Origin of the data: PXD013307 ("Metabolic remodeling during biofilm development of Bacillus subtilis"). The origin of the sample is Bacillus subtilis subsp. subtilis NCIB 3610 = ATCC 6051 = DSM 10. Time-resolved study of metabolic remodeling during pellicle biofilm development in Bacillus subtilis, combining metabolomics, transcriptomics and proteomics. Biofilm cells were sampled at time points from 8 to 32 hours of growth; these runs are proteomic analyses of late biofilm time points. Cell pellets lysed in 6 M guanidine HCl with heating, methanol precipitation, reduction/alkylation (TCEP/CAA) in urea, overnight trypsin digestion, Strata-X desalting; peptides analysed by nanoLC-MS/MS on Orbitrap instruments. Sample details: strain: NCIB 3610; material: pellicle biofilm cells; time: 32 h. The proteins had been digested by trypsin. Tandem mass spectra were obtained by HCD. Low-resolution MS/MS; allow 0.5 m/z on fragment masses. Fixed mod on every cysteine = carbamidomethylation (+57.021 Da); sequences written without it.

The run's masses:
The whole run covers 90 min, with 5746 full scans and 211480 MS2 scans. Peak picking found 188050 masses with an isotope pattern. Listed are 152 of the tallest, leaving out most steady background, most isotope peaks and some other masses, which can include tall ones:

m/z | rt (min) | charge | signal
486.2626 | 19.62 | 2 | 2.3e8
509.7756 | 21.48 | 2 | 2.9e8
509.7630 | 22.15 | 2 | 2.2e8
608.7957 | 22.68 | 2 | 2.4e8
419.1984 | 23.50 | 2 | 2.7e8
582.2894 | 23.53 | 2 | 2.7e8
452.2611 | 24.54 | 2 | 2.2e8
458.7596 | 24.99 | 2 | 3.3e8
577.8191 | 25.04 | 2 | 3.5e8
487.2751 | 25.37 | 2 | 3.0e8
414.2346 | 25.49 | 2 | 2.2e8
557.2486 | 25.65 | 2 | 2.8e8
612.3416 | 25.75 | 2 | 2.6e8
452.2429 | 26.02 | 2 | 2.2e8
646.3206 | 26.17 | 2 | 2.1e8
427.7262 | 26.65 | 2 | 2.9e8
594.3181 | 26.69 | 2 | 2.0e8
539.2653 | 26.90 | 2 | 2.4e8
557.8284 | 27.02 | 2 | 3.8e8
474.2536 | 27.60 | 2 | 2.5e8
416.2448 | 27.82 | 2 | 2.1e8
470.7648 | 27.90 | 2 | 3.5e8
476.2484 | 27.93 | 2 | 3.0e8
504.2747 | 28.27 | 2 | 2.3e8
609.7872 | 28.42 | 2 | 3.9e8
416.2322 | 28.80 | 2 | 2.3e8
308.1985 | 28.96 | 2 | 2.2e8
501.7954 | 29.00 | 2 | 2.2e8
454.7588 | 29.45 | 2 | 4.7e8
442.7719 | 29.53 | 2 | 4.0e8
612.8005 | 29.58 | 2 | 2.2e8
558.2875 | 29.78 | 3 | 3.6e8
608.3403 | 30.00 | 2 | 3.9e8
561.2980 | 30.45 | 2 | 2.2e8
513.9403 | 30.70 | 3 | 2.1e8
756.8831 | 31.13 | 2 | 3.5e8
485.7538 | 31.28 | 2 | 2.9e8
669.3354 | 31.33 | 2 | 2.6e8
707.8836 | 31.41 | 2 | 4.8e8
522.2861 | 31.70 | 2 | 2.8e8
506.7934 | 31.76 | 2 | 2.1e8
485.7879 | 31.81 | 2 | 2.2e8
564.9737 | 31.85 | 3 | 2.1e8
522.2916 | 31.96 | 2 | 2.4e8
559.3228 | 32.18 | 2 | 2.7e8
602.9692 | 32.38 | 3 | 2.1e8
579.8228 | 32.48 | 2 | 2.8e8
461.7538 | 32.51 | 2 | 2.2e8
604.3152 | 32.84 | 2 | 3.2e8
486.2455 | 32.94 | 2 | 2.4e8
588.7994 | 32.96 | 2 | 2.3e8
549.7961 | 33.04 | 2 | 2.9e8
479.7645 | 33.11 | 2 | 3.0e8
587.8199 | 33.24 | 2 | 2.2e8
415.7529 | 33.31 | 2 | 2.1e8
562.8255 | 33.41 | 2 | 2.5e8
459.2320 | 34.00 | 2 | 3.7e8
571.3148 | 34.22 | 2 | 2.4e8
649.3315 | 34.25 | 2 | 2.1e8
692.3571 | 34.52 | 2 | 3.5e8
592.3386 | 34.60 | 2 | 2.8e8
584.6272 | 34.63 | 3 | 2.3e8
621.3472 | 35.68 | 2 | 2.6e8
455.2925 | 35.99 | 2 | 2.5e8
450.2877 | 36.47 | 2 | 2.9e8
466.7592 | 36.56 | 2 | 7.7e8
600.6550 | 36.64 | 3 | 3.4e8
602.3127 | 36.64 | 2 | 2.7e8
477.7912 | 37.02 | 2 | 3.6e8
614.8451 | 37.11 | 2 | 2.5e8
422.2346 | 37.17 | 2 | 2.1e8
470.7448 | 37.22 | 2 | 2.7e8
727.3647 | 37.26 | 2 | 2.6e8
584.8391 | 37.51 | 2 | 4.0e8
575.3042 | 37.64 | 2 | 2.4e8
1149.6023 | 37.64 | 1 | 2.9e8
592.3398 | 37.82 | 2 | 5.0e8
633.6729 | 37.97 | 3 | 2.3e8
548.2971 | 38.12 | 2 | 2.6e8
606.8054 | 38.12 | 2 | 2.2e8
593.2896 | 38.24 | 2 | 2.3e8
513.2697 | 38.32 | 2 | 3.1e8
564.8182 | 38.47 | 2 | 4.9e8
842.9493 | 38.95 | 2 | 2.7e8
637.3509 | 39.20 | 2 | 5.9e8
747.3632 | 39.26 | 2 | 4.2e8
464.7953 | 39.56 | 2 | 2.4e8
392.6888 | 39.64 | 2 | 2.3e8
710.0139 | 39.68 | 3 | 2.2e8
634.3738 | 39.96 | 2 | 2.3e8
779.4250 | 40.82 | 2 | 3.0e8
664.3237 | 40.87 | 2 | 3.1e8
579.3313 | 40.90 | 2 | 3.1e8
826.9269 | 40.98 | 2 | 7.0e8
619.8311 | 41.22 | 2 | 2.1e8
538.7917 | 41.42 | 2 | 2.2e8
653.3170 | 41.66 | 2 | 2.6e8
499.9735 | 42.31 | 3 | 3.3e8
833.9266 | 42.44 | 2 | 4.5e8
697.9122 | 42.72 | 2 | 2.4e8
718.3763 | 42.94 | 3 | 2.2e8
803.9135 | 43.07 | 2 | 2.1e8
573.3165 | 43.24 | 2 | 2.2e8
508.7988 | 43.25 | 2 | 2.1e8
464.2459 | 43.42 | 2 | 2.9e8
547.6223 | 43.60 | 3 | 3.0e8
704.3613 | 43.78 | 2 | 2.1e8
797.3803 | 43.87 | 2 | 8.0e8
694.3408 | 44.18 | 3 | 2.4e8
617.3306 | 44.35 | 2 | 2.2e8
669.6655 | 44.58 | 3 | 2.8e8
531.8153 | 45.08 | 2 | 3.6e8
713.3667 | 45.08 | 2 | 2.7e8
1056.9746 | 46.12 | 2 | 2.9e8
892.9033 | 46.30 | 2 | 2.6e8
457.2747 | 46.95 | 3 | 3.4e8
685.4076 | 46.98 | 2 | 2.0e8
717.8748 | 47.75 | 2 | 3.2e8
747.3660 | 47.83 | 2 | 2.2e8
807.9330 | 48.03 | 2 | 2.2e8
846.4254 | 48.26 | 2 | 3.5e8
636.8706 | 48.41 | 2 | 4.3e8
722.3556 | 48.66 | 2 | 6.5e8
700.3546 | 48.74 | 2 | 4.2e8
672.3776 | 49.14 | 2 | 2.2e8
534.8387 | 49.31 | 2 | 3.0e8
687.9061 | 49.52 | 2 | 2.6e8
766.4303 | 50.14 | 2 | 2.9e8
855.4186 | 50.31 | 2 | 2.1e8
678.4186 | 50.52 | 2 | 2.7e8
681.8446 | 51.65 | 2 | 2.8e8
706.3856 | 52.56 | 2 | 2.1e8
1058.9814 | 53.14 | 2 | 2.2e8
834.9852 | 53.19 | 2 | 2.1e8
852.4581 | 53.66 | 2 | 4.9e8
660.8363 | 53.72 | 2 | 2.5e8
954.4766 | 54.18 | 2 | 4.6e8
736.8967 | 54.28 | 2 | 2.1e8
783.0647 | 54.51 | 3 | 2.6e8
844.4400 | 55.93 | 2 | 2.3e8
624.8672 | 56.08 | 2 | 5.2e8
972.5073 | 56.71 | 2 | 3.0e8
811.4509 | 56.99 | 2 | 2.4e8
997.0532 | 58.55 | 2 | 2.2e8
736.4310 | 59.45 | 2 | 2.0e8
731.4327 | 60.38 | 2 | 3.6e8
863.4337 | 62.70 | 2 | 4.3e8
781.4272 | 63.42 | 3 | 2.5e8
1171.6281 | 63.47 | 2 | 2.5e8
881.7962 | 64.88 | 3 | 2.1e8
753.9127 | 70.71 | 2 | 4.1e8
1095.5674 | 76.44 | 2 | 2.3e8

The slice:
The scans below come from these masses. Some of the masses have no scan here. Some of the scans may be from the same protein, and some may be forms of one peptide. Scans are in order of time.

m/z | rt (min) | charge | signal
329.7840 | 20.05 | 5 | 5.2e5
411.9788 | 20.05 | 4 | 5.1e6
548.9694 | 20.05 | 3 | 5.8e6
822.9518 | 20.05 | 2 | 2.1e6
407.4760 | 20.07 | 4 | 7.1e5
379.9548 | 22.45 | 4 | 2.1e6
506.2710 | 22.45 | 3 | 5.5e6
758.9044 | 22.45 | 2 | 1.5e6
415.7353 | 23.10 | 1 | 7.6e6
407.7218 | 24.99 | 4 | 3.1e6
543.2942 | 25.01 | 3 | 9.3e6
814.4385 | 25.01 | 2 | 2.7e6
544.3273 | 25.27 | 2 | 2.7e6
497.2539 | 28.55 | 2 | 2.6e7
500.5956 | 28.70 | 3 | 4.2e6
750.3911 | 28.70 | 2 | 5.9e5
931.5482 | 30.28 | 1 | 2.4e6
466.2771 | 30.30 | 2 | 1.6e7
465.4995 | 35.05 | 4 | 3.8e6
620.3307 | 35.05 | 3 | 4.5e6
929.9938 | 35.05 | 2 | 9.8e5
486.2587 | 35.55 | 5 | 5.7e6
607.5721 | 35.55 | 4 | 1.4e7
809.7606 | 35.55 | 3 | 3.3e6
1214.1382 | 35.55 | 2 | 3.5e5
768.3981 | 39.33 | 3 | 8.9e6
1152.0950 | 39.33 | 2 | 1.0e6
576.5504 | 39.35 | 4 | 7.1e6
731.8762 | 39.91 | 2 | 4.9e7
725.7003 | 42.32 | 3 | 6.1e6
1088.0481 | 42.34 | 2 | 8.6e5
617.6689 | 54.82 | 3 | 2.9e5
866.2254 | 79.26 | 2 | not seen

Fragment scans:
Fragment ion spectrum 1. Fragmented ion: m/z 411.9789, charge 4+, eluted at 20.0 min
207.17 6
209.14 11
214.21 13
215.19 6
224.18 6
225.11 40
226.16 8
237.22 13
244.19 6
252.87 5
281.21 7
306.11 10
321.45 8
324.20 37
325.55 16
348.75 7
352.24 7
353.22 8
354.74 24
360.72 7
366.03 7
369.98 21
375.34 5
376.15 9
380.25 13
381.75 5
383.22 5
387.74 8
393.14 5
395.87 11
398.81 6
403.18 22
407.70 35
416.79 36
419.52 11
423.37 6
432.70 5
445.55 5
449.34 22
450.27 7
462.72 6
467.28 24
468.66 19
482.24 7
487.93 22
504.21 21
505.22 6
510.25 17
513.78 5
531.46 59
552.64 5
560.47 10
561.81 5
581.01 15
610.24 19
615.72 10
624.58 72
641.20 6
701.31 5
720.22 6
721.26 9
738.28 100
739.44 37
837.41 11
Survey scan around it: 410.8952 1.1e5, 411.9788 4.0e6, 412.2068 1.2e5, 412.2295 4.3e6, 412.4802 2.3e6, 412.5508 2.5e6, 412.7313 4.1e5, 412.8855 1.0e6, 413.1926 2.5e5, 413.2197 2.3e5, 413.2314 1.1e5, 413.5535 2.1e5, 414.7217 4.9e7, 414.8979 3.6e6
Fragment ions: 209.14 (y3²⁺), 504.21 (y4), 641.20 (y5), 738.28 (y6), 837.41 (y7), 419.52 (y7²⁺), 487.93 (y8²⁺), 325.55 (y8³⁺), 531.46 (y9²⁺), 354.74 (y9³⁺), 581.01 (y10²⁺), 387.74 (y10³⁺), 624.58 (y11²⁺), 416.79 (y11³⁺), 468.66 (y13³⁺), 720.22 (y6-H2O), 721.26 (y6-NH3), 225.11 (b2-NH3), 395.87 (b8-H2O²⁺), 214.21 (a2), 407.70 (p-H2O⁴⁺), 505.22 (y4 M+1), 739.44 (y6 M+1)
First choice: QIGVSVSHVPHSNRK, 99%

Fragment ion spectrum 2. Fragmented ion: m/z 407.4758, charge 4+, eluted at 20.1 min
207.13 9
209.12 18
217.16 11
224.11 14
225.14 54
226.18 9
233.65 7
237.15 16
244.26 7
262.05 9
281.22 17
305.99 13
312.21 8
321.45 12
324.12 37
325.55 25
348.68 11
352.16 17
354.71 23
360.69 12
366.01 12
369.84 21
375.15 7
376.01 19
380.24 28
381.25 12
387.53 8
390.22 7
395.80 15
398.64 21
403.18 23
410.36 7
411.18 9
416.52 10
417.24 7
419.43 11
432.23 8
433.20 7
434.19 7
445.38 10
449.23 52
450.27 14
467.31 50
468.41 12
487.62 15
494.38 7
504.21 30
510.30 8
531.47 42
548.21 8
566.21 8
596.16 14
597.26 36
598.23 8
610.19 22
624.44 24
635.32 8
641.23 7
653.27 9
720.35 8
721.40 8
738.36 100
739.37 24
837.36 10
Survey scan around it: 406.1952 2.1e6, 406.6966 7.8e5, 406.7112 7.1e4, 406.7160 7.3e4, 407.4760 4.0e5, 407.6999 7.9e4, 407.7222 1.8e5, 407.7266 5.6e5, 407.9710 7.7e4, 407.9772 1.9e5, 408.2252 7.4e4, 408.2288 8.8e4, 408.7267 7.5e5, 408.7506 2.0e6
Against scan 1, this peptide measures about 18.01 Da lighter. Shared peaks include that scan's y4, y5, y6, y7, y7²⁺ and y9²⁺.
Fragment ions: 417.24 (y3), 504.21 (y4), 641.23 (y5), 738.36 (y6), 837.36 (y7), 419.43 (y7²⁺), 531.47 (y9²⁺), 467.31 (b5), 566.21 (b6), 653.27 (b7), 395.80 (b8²⁺), 445.38 (b9²⁺), 720.35 (y6-H2O), 410.36 (y7-H2O²⁺), 224.11 (b2-H2O), 225.14 (b2-NH3), 281.22 (b3-H2O), 380.24 (b4-H2O), 449.23 (b5-H2O), 635.32 (b7-H2O), 403.18 (p-H2O⁴⁺), 450.27 (b5-H2O M+1), 468.41 (b5 M+1), 739.37 (y6 M+1)
First choice: QIGVS(-18.01)VSHVPHSNRK, 80%

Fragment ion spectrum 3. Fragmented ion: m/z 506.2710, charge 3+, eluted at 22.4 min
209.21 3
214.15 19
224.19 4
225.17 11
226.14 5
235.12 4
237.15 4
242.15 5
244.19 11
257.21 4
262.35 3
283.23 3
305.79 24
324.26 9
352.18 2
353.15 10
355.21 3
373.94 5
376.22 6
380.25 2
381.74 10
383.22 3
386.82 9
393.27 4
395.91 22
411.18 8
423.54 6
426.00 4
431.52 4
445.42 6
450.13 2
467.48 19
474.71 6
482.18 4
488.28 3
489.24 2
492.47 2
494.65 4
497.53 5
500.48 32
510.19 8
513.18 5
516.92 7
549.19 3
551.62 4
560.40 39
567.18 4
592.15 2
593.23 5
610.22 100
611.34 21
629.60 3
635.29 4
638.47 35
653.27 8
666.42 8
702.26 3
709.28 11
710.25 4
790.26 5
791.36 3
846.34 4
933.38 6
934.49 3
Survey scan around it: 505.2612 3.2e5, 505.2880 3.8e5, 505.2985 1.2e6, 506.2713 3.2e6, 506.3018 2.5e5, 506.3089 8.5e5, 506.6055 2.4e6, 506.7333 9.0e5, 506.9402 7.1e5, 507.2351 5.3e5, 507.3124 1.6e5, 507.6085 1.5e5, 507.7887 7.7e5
Compared with scan 1, this peptide measures about 128.10 Da lighter. Shifted by that mass, divided by the ion's charge: that scan's y4 to 376.22 (y3 here), y5 to 513.18 (y4 here), y6 to 610.22 (y5 here), y7 to 709.28 (y6 here), y9²⁺ to 467.48 (y8²⁺ here).
Fragment ions: 376.22 (y3), 513.18 (y4), 610.22 (y5), 709.28 (y6), 846.34 (y7), 933.38 (y8), 467.48 (y8²⁺), 516.92 (y9²⁺), 560.40 (y10²⁺), 638.47 (y12²⁺), 242.15 (b2), 225.17 (b2-NH3), 653.27 (b7-H2O), 395.91 (b8-H2O²⁺), 214.15 (a2), 500.48 (p-H2O³⁺), 611.34 (y5 M+1), 710.25 (y6 M+1), 934.49 (y8 M+1)
First choice: QIGVSVSHVPHSNR, 99%

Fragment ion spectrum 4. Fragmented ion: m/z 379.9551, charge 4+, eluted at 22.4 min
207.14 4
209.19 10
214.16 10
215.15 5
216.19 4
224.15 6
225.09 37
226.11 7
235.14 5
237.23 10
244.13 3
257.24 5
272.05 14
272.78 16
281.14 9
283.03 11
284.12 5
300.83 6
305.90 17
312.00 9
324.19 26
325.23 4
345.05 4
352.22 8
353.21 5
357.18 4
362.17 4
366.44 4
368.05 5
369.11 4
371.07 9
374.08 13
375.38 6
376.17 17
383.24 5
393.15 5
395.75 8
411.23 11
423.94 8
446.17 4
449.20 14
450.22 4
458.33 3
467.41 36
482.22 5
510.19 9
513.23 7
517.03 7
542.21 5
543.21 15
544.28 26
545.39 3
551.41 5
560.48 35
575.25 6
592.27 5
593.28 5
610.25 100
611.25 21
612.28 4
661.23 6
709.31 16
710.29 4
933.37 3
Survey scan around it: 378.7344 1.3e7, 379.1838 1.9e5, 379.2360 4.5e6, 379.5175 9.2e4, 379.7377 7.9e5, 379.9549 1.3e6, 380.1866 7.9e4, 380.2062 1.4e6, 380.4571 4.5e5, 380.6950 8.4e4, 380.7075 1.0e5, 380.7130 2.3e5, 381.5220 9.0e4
Same neutral mass as scan 3, at another charge and at about the same time. The peaks in common include scan 3's y3, y4, y5, y6, y8, y8²⁺ and y10²⁺.
Fragment ions: 376.17 (y3), 513.23 (y4), 610.25 (y5), 709.31 (y6), 423.94 (y7²⁺), 283.03 (y7³⁺), 933.37 (y8), 467.41 (y8²⁺), 312.00 (y8³⁺), 560.48 (y10²⁺), 374.08 (y10³⁺), 272.05 (y2-NH3), 592.27 (y5-H2O), 224.15 (b2-H2O), 225.09 (b2-NH3), 281.14 (b3-H2O), 214.16 (a2), 305.90 (y5²⁺ or y8-H2O³⁺), 611.25 (y5 M+1), 710.29 (y6 M+1)
First choice: QIGVSVSHVPHSNR, 99%

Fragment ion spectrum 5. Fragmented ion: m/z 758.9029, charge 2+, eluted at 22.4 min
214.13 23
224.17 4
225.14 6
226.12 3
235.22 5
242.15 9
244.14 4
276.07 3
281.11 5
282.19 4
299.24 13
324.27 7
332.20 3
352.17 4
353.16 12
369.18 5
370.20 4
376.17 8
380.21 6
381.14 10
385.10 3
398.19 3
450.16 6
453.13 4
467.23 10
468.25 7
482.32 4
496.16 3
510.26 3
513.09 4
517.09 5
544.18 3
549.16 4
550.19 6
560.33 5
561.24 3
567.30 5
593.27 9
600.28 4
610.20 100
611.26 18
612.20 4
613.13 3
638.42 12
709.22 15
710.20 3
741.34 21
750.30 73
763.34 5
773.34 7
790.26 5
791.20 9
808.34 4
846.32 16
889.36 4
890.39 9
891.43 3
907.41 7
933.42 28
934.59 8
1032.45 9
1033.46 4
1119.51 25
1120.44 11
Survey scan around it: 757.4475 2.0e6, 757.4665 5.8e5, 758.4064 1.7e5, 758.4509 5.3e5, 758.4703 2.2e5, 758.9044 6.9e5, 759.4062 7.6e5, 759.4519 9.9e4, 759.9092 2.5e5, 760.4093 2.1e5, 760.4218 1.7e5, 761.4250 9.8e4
The same neutral mass as scan 4, in a different charge state and at about the same time. Shared peaks include that scan's y3, y4, y5, y6, y8 and y10²⁺.
Fragment ions: 376.17 (y3), 513.09 (y4), 610.20 (y5), 709.22 (y6), 846.32 (y7), 933.42 (y8), 1032.45 (y9), 1119.51 (y10), 560.33 (y10²⁺), 638.42 (y12²⁺), 242.15 (b2), 299.24 (b3), 398.19 (b4), 808.34 (b8), 907.41 (b9), 496.16 (y4-NH3), 593.27 (y5-NH3), 224.17 (b2-H2O), 225.14 (b2-NH3), 281.11 (b3-H2O), 380.21 (b4-H2O), 381.14 (b4-NH3), 467.23 (b5-H2O), 567.30 (b6-NH3), 790.26 (b8-H2O), 889.36 (b9-H2O), 890.39 (b9-NH3), 214.13 (a2), 750.30 (p-H2O²⁺), 611.26 (y5 M+1), 710.20 (y6 M+1), 891.43 (b9-NH3 M+1), 934.59 (y8 M+1), 1033.46 (y9 M+1), 1120.44 (y10 M+1)
First choice: QIGVSVSHVPHSNR, 99%

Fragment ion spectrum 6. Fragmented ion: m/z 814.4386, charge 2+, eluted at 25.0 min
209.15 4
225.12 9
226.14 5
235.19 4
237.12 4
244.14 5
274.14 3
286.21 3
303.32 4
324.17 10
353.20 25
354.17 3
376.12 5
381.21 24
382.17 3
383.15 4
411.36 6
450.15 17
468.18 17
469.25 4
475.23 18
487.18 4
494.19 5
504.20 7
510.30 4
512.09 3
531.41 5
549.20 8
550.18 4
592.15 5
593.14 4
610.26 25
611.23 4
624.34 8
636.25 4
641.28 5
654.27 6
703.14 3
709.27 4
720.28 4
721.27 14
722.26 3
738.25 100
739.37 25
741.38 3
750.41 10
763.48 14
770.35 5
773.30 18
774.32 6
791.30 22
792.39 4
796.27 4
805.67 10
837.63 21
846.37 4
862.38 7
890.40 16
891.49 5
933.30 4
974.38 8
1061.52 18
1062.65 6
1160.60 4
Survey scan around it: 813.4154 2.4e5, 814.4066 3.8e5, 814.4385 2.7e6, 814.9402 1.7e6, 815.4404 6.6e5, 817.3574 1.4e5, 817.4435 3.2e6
Compared with scan 1, this peptide measures about 17.02 Da lighter. Shared peaks include that scan's y4, y5, y6, y7 and y9²⁺.
Fragment ions: 303.32 (y2), 504.20 (y4), 641.28 (y5), 738.25 (y6), 837.63 (y7), 974.38 (y8), 1061.52 (y9), 531.41 (y9²⁺), 1160.60 (y10), 225.12 (b2), 381.21 (b4), 468.18 (b5), 654.27 (b7), 791.30 (b8), 890.40 (b9), 286.21 (y2-NH3), 487.18 (y4-NH3), 720.28 (y6-H2O), 721.27 (y6-NH3), 450.15 (b5-H2O), 549.20 (b6-H2O), 636.25 (b7-H2O), 773.30 (b8-H2O), 353.20 (a4), 862.38 (a9), 805.67 (p-H2O²⁺), 382.17 (b4 M+1), 469.25 (b5 M+1), 722.26 (y6-NH3 M+1), 739.37 (y6 M+1), 792.39 (b8 M+1), 891.49 (b9 M+1), 1062.65 (y9 M+1)
First choice: (-17.03)-QIGVSVSHVPHSNRK, 99%

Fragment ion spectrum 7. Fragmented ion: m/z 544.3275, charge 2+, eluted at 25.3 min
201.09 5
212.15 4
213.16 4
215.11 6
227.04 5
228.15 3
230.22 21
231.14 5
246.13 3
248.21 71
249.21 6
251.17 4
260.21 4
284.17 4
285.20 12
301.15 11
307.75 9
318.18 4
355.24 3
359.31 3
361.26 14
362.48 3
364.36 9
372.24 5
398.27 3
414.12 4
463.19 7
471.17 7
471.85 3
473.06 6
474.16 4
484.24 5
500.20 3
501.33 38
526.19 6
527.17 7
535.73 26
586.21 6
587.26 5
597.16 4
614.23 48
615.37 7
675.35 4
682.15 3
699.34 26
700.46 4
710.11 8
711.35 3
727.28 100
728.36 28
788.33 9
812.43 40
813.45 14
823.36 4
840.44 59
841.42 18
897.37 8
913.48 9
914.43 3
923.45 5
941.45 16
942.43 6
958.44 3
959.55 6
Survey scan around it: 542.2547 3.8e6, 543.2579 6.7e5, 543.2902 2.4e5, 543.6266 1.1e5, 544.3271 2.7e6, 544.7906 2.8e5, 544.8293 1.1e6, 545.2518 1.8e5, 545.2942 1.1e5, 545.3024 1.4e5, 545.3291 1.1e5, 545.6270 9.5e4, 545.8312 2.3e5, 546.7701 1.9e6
Fragment ions: 248.21 (y2), 361.26 (y3), 372.24 (b3), 501.33 (b4), 614.23 (b5), 307.75 (b5²⁺), 727.28 (b6), 364.36 (b6²⁺), 840.44 (b7), 941.45 (b8), 230.22 (y2-H2O), 285.20 (y5-H2O²⁺), 227.04 (b2-NH3), 484.24 (b4-NH3), 597.16 (b5-NH3), 823.36 (b7-NH3), 923.45 (b8-H2O), 699.34 (y6-NH3 or a6), 913.48 (y8-H2O or a8), 615.37 (b5 M+1), 728.36 (b6 M+1), 841.42 (b7 M+1), 942.43 (b8 M+1)
First choice: RSQELLITK, 99%

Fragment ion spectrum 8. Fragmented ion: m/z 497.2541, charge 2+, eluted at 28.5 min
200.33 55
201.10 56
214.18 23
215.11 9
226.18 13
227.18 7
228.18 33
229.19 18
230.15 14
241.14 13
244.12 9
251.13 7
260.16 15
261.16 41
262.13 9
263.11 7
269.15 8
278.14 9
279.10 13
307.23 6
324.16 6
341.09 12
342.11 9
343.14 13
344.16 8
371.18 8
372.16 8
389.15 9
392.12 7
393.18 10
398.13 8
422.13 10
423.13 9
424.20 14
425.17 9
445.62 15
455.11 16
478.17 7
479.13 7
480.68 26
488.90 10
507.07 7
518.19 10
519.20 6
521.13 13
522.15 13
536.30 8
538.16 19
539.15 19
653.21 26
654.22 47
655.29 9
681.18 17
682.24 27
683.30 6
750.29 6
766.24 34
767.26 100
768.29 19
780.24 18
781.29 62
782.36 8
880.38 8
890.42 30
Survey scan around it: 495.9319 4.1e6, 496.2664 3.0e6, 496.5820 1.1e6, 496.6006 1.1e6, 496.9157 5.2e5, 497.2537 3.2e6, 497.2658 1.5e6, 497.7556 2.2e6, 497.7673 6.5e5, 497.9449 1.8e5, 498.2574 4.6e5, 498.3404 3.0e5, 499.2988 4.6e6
Fragment ions: 261.16 (y2), 424.20 (y3), 538.16 (y4), 653.21 (y5), 766.24 (y6), 228.18 (b2), 341.09 (b3), 244.12 (y2-NH3), 324.16 (b3-NH3), 200.33 (a2)
First choice: NLLDNYNK, 75%

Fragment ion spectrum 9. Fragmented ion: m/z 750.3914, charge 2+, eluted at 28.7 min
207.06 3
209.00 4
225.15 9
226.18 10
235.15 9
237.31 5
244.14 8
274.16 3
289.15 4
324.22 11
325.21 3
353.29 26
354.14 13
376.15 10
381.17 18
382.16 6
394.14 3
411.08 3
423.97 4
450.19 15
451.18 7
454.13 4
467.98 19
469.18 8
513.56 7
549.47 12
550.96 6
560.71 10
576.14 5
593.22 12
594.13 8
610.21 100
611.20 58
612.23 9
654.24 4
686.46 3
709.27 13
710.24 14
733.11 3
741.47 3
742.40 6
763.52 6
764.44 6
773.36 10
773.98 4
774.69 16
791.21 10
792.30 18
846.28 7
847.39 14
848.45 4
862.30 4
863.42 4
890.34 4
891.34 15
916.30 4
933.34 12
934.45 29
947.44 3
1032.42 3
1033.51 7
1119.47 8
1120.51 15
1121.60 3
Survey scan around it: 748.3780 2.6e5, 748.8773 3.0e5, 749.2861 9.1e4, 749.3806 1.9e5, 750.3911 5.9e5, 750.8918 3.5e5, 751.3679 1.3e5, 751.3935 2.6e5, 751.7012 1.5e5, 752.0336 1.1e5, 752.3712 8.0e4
Compared with scan 3, this peptide measures about 17.02 Da lighter. Recurring here: that scan's y3, y5, y6, y7, y8 and y10²⁺. Moved by the same mass: scan 3's b2 to 225.15.
Fragment ions: 289.15 (y2), 376.15 (y3), 610.21 (y5), 709.27 (y6), 846.28 (y7), 933.34 (y8), 1032.42 (y9), 1119.47 (y10), 560.71 (y10²⁺), 225.15 (b2), 381.17 (b4), 654.24 (b7), 791.21 (b8), 890.34 (b9), 593.22 (y5-NH3), 916.30 (y8-NH3), 207.06 (b2-H2O), 450.19 (b5-H2O), 773.36 (b8-H2O), 741.47 (p-H2O²⁺), 382.16 (b4 M+1)
First choice: (-17.03)-QIGVSVSHVPHSNR, 99%

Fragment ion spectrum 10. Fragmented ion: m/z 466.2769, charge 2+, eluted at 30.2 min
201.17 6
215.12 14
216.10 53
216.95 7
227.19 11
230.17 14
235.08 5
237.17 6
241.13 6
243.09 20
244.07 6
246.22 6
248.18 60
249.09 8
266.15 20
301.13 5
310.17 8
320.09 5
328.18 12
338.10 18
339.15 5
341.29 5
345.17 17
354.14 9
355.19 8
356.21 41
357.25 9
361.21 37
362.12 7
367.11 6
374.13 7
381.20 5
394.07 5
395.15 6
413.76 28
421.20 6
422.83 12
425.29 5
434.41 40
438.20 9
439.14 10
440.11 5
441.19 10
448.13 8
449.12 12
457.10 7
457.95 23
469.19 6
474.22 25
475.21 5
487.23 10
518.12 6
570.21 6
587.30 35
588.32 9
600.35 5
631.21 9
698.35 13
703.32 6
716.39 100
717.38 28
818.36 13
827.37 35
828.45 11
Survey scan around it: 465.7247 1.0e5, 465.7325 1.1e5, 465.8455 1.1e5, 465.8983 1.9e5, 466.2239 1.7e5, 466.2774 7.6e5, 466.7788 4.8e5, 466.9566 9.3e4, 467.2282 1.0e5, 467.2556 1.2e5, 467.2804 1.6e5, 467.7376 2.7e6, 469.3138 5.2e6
Compared with scan 7, the neutral mass is about 156.10 Da lighter. Recurring here: scan 7's y2 and y3. Moved by the same mass: that scan's b3 to 216.10 (b2 here), b4 to 345.17 (b3 here).
Fragment ions: 248.18 (y2), 361.21 (y3), 474.22 (y4), 587.30 (y5), 716.39 (y6), 422.83 (y7²⁺), 216.10 (b2), 345.17 (b3), 230.17 (y2-H2O), 698.35 (y6-H2O), 328.18 (b3-NH3), 441.19 (b4-NH3), 362.12 (y3 M+1), 475.21 (y4 M+1), 588.32 (y5 M+1), 717.38 (y6 M+1)
First choice: SQELLITK, 99%

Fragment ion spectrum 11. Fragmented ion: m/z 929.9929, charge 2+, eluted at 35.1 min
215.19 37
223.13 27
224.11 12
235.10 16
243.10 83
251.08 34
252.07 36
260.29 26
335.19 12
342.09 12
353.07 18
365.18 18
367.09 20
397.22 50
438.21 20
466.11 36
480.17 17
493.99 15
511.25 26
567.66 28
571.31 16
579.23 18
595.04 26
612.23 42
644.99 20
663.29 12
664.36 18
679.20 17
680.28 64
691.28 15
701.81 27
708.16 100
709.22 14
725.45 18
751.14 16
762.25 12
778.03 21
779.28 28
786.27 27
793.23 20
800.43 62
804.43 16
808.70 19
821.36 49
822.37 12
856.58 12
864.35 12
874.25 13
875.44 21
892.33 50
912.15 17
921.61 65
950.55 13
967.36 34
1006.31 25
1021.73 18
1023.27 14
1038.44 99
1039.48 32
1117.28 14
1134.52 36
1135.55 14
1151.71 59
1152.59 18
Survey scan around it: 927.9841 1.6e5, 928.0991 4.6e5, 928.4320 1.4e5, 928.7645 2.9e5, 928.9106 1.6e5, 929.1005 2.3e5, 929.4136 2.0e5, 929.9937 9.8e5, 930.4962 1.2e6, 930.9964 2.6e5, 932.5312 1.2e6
Fragment ions: 260.29 (y2), 397.22 (y3), 511.25 (y4), 612.23 (y5), 725.45 (y6), 967.36 (y8), 1038.44 (y9), 1151.71 (y10), 644.99 (y11²⁺), 701.81 (y12²⁺), 243.10 (b2), 342.09 (b3), 571.31 (b5), 708.16 (b6), 821.36 (b7), 892.33 (b8), 1006.31 (b9), 1134.52 (b10), 950.55 (y8-NH3), 691.28 (b6-NH3), 804.43 (b7-NH3), 874.25 (b8-H2O), 875.44 (b8-NH3), 215.19 (a2), 680.28 (a6), 793.23 (a7), 709.22 (b6 M+1), 822.37 (b7 M+1), 1039.48 (y9 M+1), 1135.55 (b10 M+1), 1152.59 (y10 M+1)
First choice: IEVDNHIANQITNHIK, 99%

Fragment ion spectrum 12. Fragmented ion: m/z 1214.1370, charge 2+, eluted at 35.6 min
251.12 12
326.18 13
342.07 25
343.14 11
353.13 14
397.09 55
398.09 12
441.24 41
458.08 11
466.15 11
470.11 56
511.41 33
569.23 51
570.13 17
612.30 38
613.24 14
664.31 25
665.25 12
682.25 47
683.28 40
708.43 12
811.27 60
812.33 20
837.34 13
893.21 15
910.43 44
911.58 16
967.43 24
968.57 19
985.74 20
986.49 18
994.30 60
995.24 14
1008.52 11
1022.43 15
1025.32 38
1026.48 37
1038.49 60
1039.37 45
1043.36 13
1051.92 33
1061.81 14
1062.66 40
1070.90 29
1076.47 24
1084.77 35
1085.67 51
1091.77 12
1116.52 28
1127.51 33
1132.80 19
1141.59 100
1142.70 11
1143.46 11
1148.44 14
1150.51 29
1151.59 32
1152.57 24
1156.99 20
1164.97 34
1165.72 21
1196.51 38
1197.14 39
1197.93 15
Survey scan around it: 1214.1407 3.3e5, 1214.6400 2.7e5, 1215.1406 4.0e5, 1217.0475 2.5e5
Compared with scan 11, this peptide measures about 568.29 Da heavier. The peaks in common include that scan's y3, y4, y5, y8, y9 and y10. Shifted by that mass: scan 11's b2 to 811.27 (b7 here), b3 to 910.43 (b8 here).
Fragment ions: 397.09 (y3), 511.41 (y4), 612.30 (y5), 967.43 (y8), 1038.49 (y9), 1151.59 (y10), 994.30 (y17²⁺), 326.18 (b3), 441.24 (b4), 569.23 (b5), 682.25 (b6), 811.27 (b7), 910.43 (b8), 1025.32 (b9), 1084.77 (b19²⁺), 708.43 (y6-NH3), 664.31 (b6-H2O), 893.21 (b8-NH3), 1008.52 (b9-NH3), 398.09 (y3 M+1), 570.13 (b5 M+1), 613.24 (y5 M+1), 812.33 (b7 M+1), 911.58 (b8 M+1), 1039.37 (y9 M+1), 1152.57 (y10 M+1)
First choice: VPEDKIEVDNHIANQITNHIK, 99%

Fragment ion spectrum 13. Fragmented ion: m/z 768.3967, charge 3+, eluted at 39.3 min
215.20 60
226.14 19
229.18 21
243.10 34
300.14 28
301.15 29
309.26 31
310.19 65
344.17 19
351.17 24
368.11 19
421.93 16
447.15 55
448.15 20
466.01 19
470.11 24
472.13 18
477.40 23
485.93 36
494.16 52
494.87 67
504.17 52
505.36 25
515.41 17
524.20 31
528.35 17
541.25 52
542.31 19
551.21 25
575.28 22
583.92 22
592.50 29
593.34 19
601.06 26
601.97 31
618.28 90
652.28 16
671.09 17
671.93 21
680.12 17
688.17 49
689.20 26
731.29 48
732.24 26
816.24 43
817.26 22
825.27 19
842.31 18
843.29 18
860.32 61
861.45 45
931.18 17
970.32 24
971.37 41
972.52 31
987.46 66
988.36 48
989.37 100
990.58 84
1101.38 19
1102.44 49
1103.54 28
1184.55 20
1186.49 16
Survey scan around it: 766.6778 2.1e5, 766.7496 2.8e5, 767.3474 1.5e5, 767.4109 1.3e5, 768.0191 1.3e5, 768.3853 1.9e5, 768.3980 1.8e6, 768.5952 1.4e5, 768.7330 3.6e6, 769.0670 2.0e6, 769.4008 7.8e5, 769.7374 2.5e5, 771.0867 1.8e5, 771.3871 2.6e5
Fragment ions: 310.19 (y2), 447.15 (y3), 504.17 (y4), 618.28 (y5), 731.29 (y6), 860.32 (y7), 989.37 (y8), 1102.44 (y9), 470.11 (b4), 541.25 (b5), 816.24 (b7), 987.46 (b9), 494.16 (b9²⁺), 551.21 (b10²⁺), 842.31 (y7-H2O), 1186.49 (y10-NH3), 524.20 (b5-NH3), 970.32 (b9-NH3), 1184.55 (b11-NH3), 688.17 (y18³⁺ or b6), 843.29 (y7-NH3 or b15²⁺), 448.15 (y3 M+1), 542.31 (b5 M+1), 732.24 (y6 M+1), 817.26 (b7 M+1), 988.36 (b9 M+1), 1103.54 (y9 M+1)
First choice: KLNNAFQNGITLEEINGHYK, 99%

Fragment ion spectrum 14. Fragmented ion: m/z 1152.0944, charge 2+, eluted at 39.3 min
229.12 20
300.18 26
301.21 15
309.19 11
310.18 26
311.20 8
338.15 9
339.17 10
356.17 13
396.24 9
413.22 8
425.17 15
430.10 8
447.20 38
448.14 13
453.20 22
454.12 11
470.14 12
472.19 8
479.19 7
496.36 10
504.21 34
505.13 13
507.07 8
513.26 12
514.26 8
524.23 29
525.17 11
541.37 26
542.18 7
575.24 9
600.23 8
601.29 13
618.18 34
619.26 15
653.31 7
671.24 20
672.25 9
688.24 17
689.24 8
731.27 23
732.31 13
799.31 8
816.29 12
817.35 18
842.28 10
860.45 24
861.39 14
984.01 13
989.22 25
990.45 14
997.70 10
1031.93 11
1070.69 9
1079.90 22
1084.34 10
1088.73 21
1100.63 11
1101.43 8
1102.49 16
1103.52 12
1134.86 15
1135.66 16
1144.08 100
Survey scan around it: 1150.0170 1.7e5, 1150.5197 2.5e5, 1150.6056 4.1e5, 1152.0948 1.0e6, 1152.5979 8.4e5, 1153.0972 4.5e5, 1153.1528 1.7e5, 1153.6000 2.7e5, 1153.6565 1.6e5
Same neutral mass as scan 13, at another charge and at about the same time. Recurring here: that scan's b7, y2, y3, y4, y5, y6, y7 and y9.
Fragment ions: 310.18 (y2), 447.20 (y3), 504.21 (y4), 618.18 (y5), 731.27 (y6), 860.45 (y7), 1102.49 (y9), 356.17 (b3), 470.14 (b4), 541.37 (b5), 688.24 (b6), 816.29 (b7), 1100.63 (b10), 430.10 (y3-NH3), 600.23 (y5-H2O), 338.15 (b3-H2O), 339.17 (b3-NH3), 453.20 (b4-NH3), 524.23 (b5-NH3), 671.24 (b6-NH3), 799.31 (b7-NH3), 513.26 (a5), 601.29 (y5-NH3 or b11²⁺), 448.14 (y3 M+1), 505.13 (y4 M+1), 525.17 (b5-NH3 M+1), 542.18 (b5 M+1), 619.26 (y5 M+1), 672.25 (b6-NH3 M+1), 689.24 (b6 M+1), 732.31 (y6 M+1), 861.39 (y7 M+1), 1101.43 (b10 M+1), 1103.52 (y9 M+1)
First choice: KLNNAFQNGITLEEINGHYK, 99%

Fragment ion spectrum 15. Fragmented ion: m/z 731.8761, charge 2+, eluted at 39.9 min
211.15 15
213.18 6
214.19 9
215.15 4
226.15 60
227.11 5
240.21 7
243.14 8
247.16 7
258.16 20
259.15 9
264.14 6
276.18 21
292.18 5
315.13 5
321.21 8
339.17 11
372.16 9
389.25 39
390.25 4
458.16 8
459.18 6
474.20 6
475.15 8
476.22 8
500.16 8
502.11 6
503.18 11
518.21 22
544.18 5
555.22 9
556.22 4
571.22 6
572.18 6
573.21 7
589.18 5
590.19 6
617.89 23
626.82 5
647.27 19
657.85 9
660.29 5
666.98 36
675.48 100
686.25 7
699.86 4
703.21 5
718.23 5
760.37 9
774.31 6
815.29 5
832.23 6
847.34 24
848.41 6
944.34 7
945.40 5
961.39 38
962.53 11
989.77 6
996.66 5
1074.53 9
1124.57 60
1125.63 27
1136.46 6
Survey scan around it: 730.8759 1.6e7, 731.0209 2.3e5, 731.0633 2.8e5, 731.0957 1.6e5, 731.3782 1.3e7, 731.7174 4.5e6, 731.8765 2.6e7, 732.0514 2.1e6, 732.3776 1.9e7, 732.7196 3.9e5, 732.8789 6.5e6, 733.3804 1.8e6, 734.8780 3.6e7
Fragment ions: 276.18 (y2), 389.25 (y3), 518.21 (y4), 647.27 (y5), 760.37 (y6), 847.34 (y7), 961.39 (y8), 1124.57 (y9), 626.82 (y10²⁺), 675.48 (y11²⁺), 211.15 (b2), 339.17 (b3), 502.11 (b4), 703.21 (b6), 945.40 (b8), 1074.53 (b9), 258.16 (y2-H2O), 372.16 (y3-NH3), 500.16 (y4-H2O), 944.34 (y8-NH3), 617.89 (y10-H2O²⁺), 321.21 (b3-H2O), 686.25 (b6-NH3), 474.20 (a4), 390.25 (y3 M+1), 848.41 (y7 M+1), 962.53 (y8 M+1), 1125.63 (y9 M+1)
First choice: LPQYNSLEELEK, 99%

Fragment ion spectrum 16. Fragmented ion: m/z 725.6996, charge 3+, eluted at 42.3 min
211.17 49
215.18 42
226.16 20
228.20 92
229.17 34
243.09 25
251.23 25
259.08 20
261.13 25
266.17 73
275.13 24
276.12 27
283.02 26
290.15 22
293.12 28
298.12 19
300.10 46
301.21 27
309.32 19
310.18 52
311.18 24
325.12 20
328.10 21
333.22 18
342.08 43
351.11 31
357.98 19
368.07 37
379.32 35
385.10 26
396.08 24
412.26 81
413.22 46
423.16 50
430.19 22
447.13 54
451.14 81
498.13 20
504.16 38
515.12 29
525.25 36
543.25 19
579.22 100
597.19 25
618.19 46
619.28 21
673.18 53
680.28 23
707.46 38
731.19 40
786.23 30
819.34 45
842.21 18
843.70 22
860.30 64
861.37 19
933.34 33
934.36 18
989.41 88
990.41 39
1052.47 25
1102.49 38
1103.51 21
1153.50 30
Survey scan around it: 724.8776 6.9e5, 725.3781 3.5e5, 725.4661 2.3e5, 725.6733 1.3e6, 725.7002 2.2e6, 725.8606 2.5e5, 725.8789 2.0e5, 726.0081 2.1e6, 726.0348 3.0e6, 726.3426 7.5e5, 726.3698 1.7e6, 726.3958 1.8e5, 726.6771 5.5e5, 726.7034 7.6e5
Compared with scan 13, the neutral mass is about 128.09 Da lighter. Recurring here: scan 13's y2, y3, y4, y5, y6, y7, y8 and y9. Moved by the same mass: that scan's b4 to 342.08 (b3 here).
Fragment ions: 310.18 (y2), 447.13 (y3), 504.16 (y4), 618.19 (y5), 731.19 (y6), 860.30 (y7), 989.41 (y8), 1102.49 (y9), 368.07 (y9³⁺), 342.08 (b3), 933.34 (b17²⁺), 293.12 (y2-NH3), 325.12 (b3-NH3), 385.10 (a4), 430.19 (y3-NH3 or b8²⁺), 842.21 (b8-NH3 or y7-H2O), 619.28 (y5 M+1), 861.37 (y7 M+1), 990.41 (y8 M+1), 1103.51 (y9 M+1)
First choice: LNNAFQNGITLEEINGHYK, 99%

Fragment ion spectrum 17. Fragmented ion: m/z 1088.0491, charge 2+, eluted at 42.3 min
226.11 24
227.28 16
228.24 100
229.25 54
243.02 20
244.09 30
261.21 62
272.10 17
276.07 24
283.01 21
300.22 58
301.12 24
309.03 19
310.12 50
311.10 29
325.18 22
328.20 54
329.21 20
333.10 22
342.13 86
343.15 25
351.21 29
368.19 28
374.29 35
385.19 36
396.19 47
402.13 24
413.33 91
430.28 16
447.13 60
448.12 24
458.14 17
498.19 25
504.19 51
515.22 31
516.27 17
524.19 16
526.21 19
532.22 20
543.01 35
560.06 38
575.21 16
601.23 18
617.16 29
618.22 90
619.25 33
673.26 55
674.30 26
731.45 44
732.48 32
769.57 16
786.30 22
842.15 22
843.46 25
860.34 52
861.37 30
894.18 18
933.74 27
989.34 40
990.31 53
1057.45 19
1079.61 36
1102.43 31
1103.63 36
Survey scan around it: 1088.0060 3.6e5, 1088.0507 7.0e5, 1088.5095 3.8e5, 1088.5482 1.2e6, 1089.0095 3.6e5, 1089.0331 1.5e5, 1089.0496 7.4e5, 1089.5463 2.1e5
Same neutral mass as scan 16, in a different charge state and at about the same time. Recurring here: scan 16's y2, y3, y4, y5, y6, y7, y8 and y9.
Fragment ions: 310.12 (y2), 447.13 (y3), 504.19 (y4), 618.22 (y5), 731.45 (y6), 860.34 (y7), 989.34 (y8), 1102.43 (y9), 228.24 (b2), 342.13 (b3), 413.33 (b4), 560.06 (b5), 601.23 (y5-NH3), 325.18 (b3-NH3), 396.19 (b4-NH3), 532.22 (a5), 448.12 (y3 M+1), 619.25 (y5 M+1), 861.37 (y7 M+1)
First choice: LNNAFQNGITLEEINGHYK, 99%

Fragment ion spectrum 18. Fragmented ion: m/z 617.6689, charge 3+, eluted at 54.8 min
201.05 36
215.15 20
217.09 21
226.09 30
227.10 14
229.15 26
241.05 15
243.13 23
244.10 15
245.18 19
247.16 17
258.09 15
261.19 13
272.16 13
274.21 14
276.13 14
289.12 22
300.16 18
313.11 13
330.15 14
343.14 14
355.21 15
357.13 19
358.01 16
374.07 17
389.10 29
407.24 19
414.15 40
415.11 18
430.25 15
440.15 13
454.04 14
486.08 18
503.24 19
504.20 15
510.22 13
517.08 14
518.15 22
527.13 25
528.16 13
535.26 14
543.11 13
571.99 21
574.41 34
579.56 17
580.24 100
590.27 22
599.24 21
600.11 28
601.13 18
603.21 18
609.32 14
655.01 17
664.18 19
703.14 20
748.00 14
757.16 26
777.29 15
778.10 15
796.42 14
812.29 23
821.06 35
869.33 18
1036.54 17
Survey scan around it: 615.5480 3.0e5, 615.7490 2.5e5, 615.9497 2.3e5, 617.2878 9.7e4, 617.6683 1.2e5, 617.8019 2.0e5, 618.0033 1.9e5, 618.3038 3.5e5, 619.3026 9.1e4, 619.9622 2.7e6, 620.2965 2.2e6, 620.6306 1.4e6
Relative to scan 15, the neutral mass is about 388.25 Da heavier. Recurring here: scan 15's b6. Moved by the same mass, divided by the ion's charge: scan 15's y2 to 664.18 (y5 here), y3 to 777.29 (y6 here), y10²⁺ to 821.06 (y13²⁺ here), y11²⁺ to 869.33 (y14²⁺ here).
Fragment ions: 407.24 (y3), 535.26 (y4), 664.18 (y5), 777.29 (y6), 574.41 (y9²⁺), 821.06 (y13²⁺), 869.33 (y14²⁺), 580.24 (y14³⁺), 703.14 (b6), 796.42 (b13²⁺), 389.10 (y3-H2O or y6²⁺), 518.15 (y8²⁺ or y4-NH3)
First choice: LPQYNSLEELEKFIK, 99%

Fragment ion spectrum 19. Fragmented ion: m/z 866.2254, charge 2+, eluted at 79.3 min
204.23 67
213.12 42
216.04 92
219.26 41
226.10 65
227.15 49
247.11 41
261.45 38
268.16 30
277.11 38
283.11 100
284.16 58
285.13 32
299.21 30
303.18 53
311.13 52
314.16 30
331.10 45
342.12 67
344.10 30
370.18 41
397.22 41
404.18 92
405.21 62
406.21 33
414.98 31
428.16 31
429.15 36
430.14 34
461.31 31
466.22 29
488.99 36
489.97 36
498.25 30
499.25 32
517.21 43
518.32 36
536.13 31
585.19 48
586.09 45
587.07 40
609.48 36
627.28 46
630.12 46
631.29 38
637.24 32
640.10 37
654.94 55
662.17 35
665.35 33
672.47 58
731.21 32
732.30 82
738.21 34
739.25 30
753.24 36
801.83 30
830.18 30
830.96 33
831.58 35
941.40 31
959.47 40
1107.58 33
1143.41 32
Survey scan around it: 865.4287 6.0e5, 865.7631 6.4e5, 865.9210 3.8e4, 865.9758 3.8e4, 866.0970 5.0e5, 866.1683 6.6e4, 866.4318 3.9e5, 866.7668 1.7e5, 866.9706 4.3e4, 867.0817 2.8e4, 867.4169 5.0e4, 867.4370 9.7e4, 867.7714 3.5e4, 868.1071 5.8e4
Fragment ions: nothing assigned
First choice: no confident match

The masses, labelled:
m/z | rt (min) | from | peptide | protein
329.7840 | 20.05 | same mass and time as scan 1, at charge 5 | QIGVSVSHVPHSNRK | yqaP
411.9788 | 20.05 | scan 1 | QIGVSVSHVPHSNRK | yqaP
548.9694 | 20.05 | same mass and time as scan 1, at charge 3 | QIGVSVSHVPHSNRK | yqaP
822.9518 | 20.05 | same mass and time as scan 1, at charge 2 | QIGVSVSHVPHSNRK | yqaP
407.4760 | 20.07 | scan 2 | QIGVS(-18.01)VSHVPHSNRK (uncertain) | yqaP, if the peptide is right
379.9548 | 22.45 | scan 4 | QIGVSVSHVPHSNR | yqaP
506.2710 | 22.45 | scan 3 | QIGVSVSHVPHSNR | yqaP
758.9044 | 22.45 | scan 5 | QIGVSVSHVPHSNR | yqaP
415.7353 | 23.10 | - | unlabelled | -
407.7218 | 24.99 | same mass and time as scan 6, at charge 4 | (-17.03)-QIGVSVSHVPHSNRK | yqaP
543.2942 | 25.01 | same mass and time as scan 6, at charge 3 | (-17.03)-QIGVSVSHVPHSNRK | yqaP
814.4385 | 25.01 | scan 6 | (-17.03)-QIGVSVSHVPHSNRK | yqaP
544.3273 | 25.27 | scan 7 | RSQELLITK | yqaP
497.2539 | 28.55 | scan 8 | NLLDNYNK (uncertain) | yqaP, if the peptide is right
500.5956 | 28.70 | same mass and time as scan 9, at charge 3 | (-17.03)-QIGVSVSHVPHSNR | yqaP
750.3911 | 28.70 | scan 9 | (-17.03)-QIGVSVSHVPHSNR | yqaP
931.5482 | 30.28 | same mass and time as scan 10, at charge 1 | SQELLITK | yqaP
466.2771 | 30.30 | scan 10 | SQELLITK | yqaP
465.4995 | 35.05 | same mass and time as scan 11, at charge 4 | IEVDNHIANQITNHIK | yqaP
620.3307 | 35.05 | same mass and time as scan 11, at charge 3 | IEVDNHIANQITNHIK | yqaP
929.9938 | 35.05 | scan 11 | IEVDNHIANQITNHIK | yqaP
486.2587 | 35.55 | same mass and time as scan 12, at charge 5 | VPEDKIEVDNHIANQITNHIK | yqaP
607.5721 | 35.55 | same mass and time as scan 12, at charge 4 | VPEDKIEVDNHIANQITNHIK | yqaP
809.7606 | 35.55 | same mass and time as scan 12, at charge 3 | VPEDKIEVDNHIANQITNHIK | yqaP
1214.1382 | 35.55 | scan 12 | VPEDKIEVDNHIANQITNHIK | yqaP
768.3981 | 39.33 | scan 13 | KLNNAFQNGITLEEINGHYK | yqaP
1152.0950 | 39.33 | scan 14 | KLNNAFQNGITLEEINGHYK | yqaP
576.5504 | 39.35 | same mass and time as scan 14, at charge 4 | KLNNAFQNGITLEEINGHYK | yqaP
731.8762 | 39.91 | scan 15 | LPQYNSLEELEK | yqaP
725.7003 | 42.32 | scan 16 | LNNAFQNGITLEEINGHYK | yqaP
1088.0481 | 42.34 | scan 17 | LNNAFQNGITLEEINGHYK | yqaP
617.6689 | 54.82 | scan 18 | LPQYNSLEELEKFIK | yqaP
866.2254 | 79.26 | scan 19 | unlabelled | -

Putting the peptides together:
- Scans 1, 3, 4, 5, 6, 7, 9, 10, 11, 12, 13, 14, 15, 16, 17 and 18: 10 peptides of Uncharacterized protein YqaP (yqaP, P45913). These scans cover residues 16-30, 69-89, 118-152 and 189-197 of its 309 residues. Scans 2 and 8 may belong here too.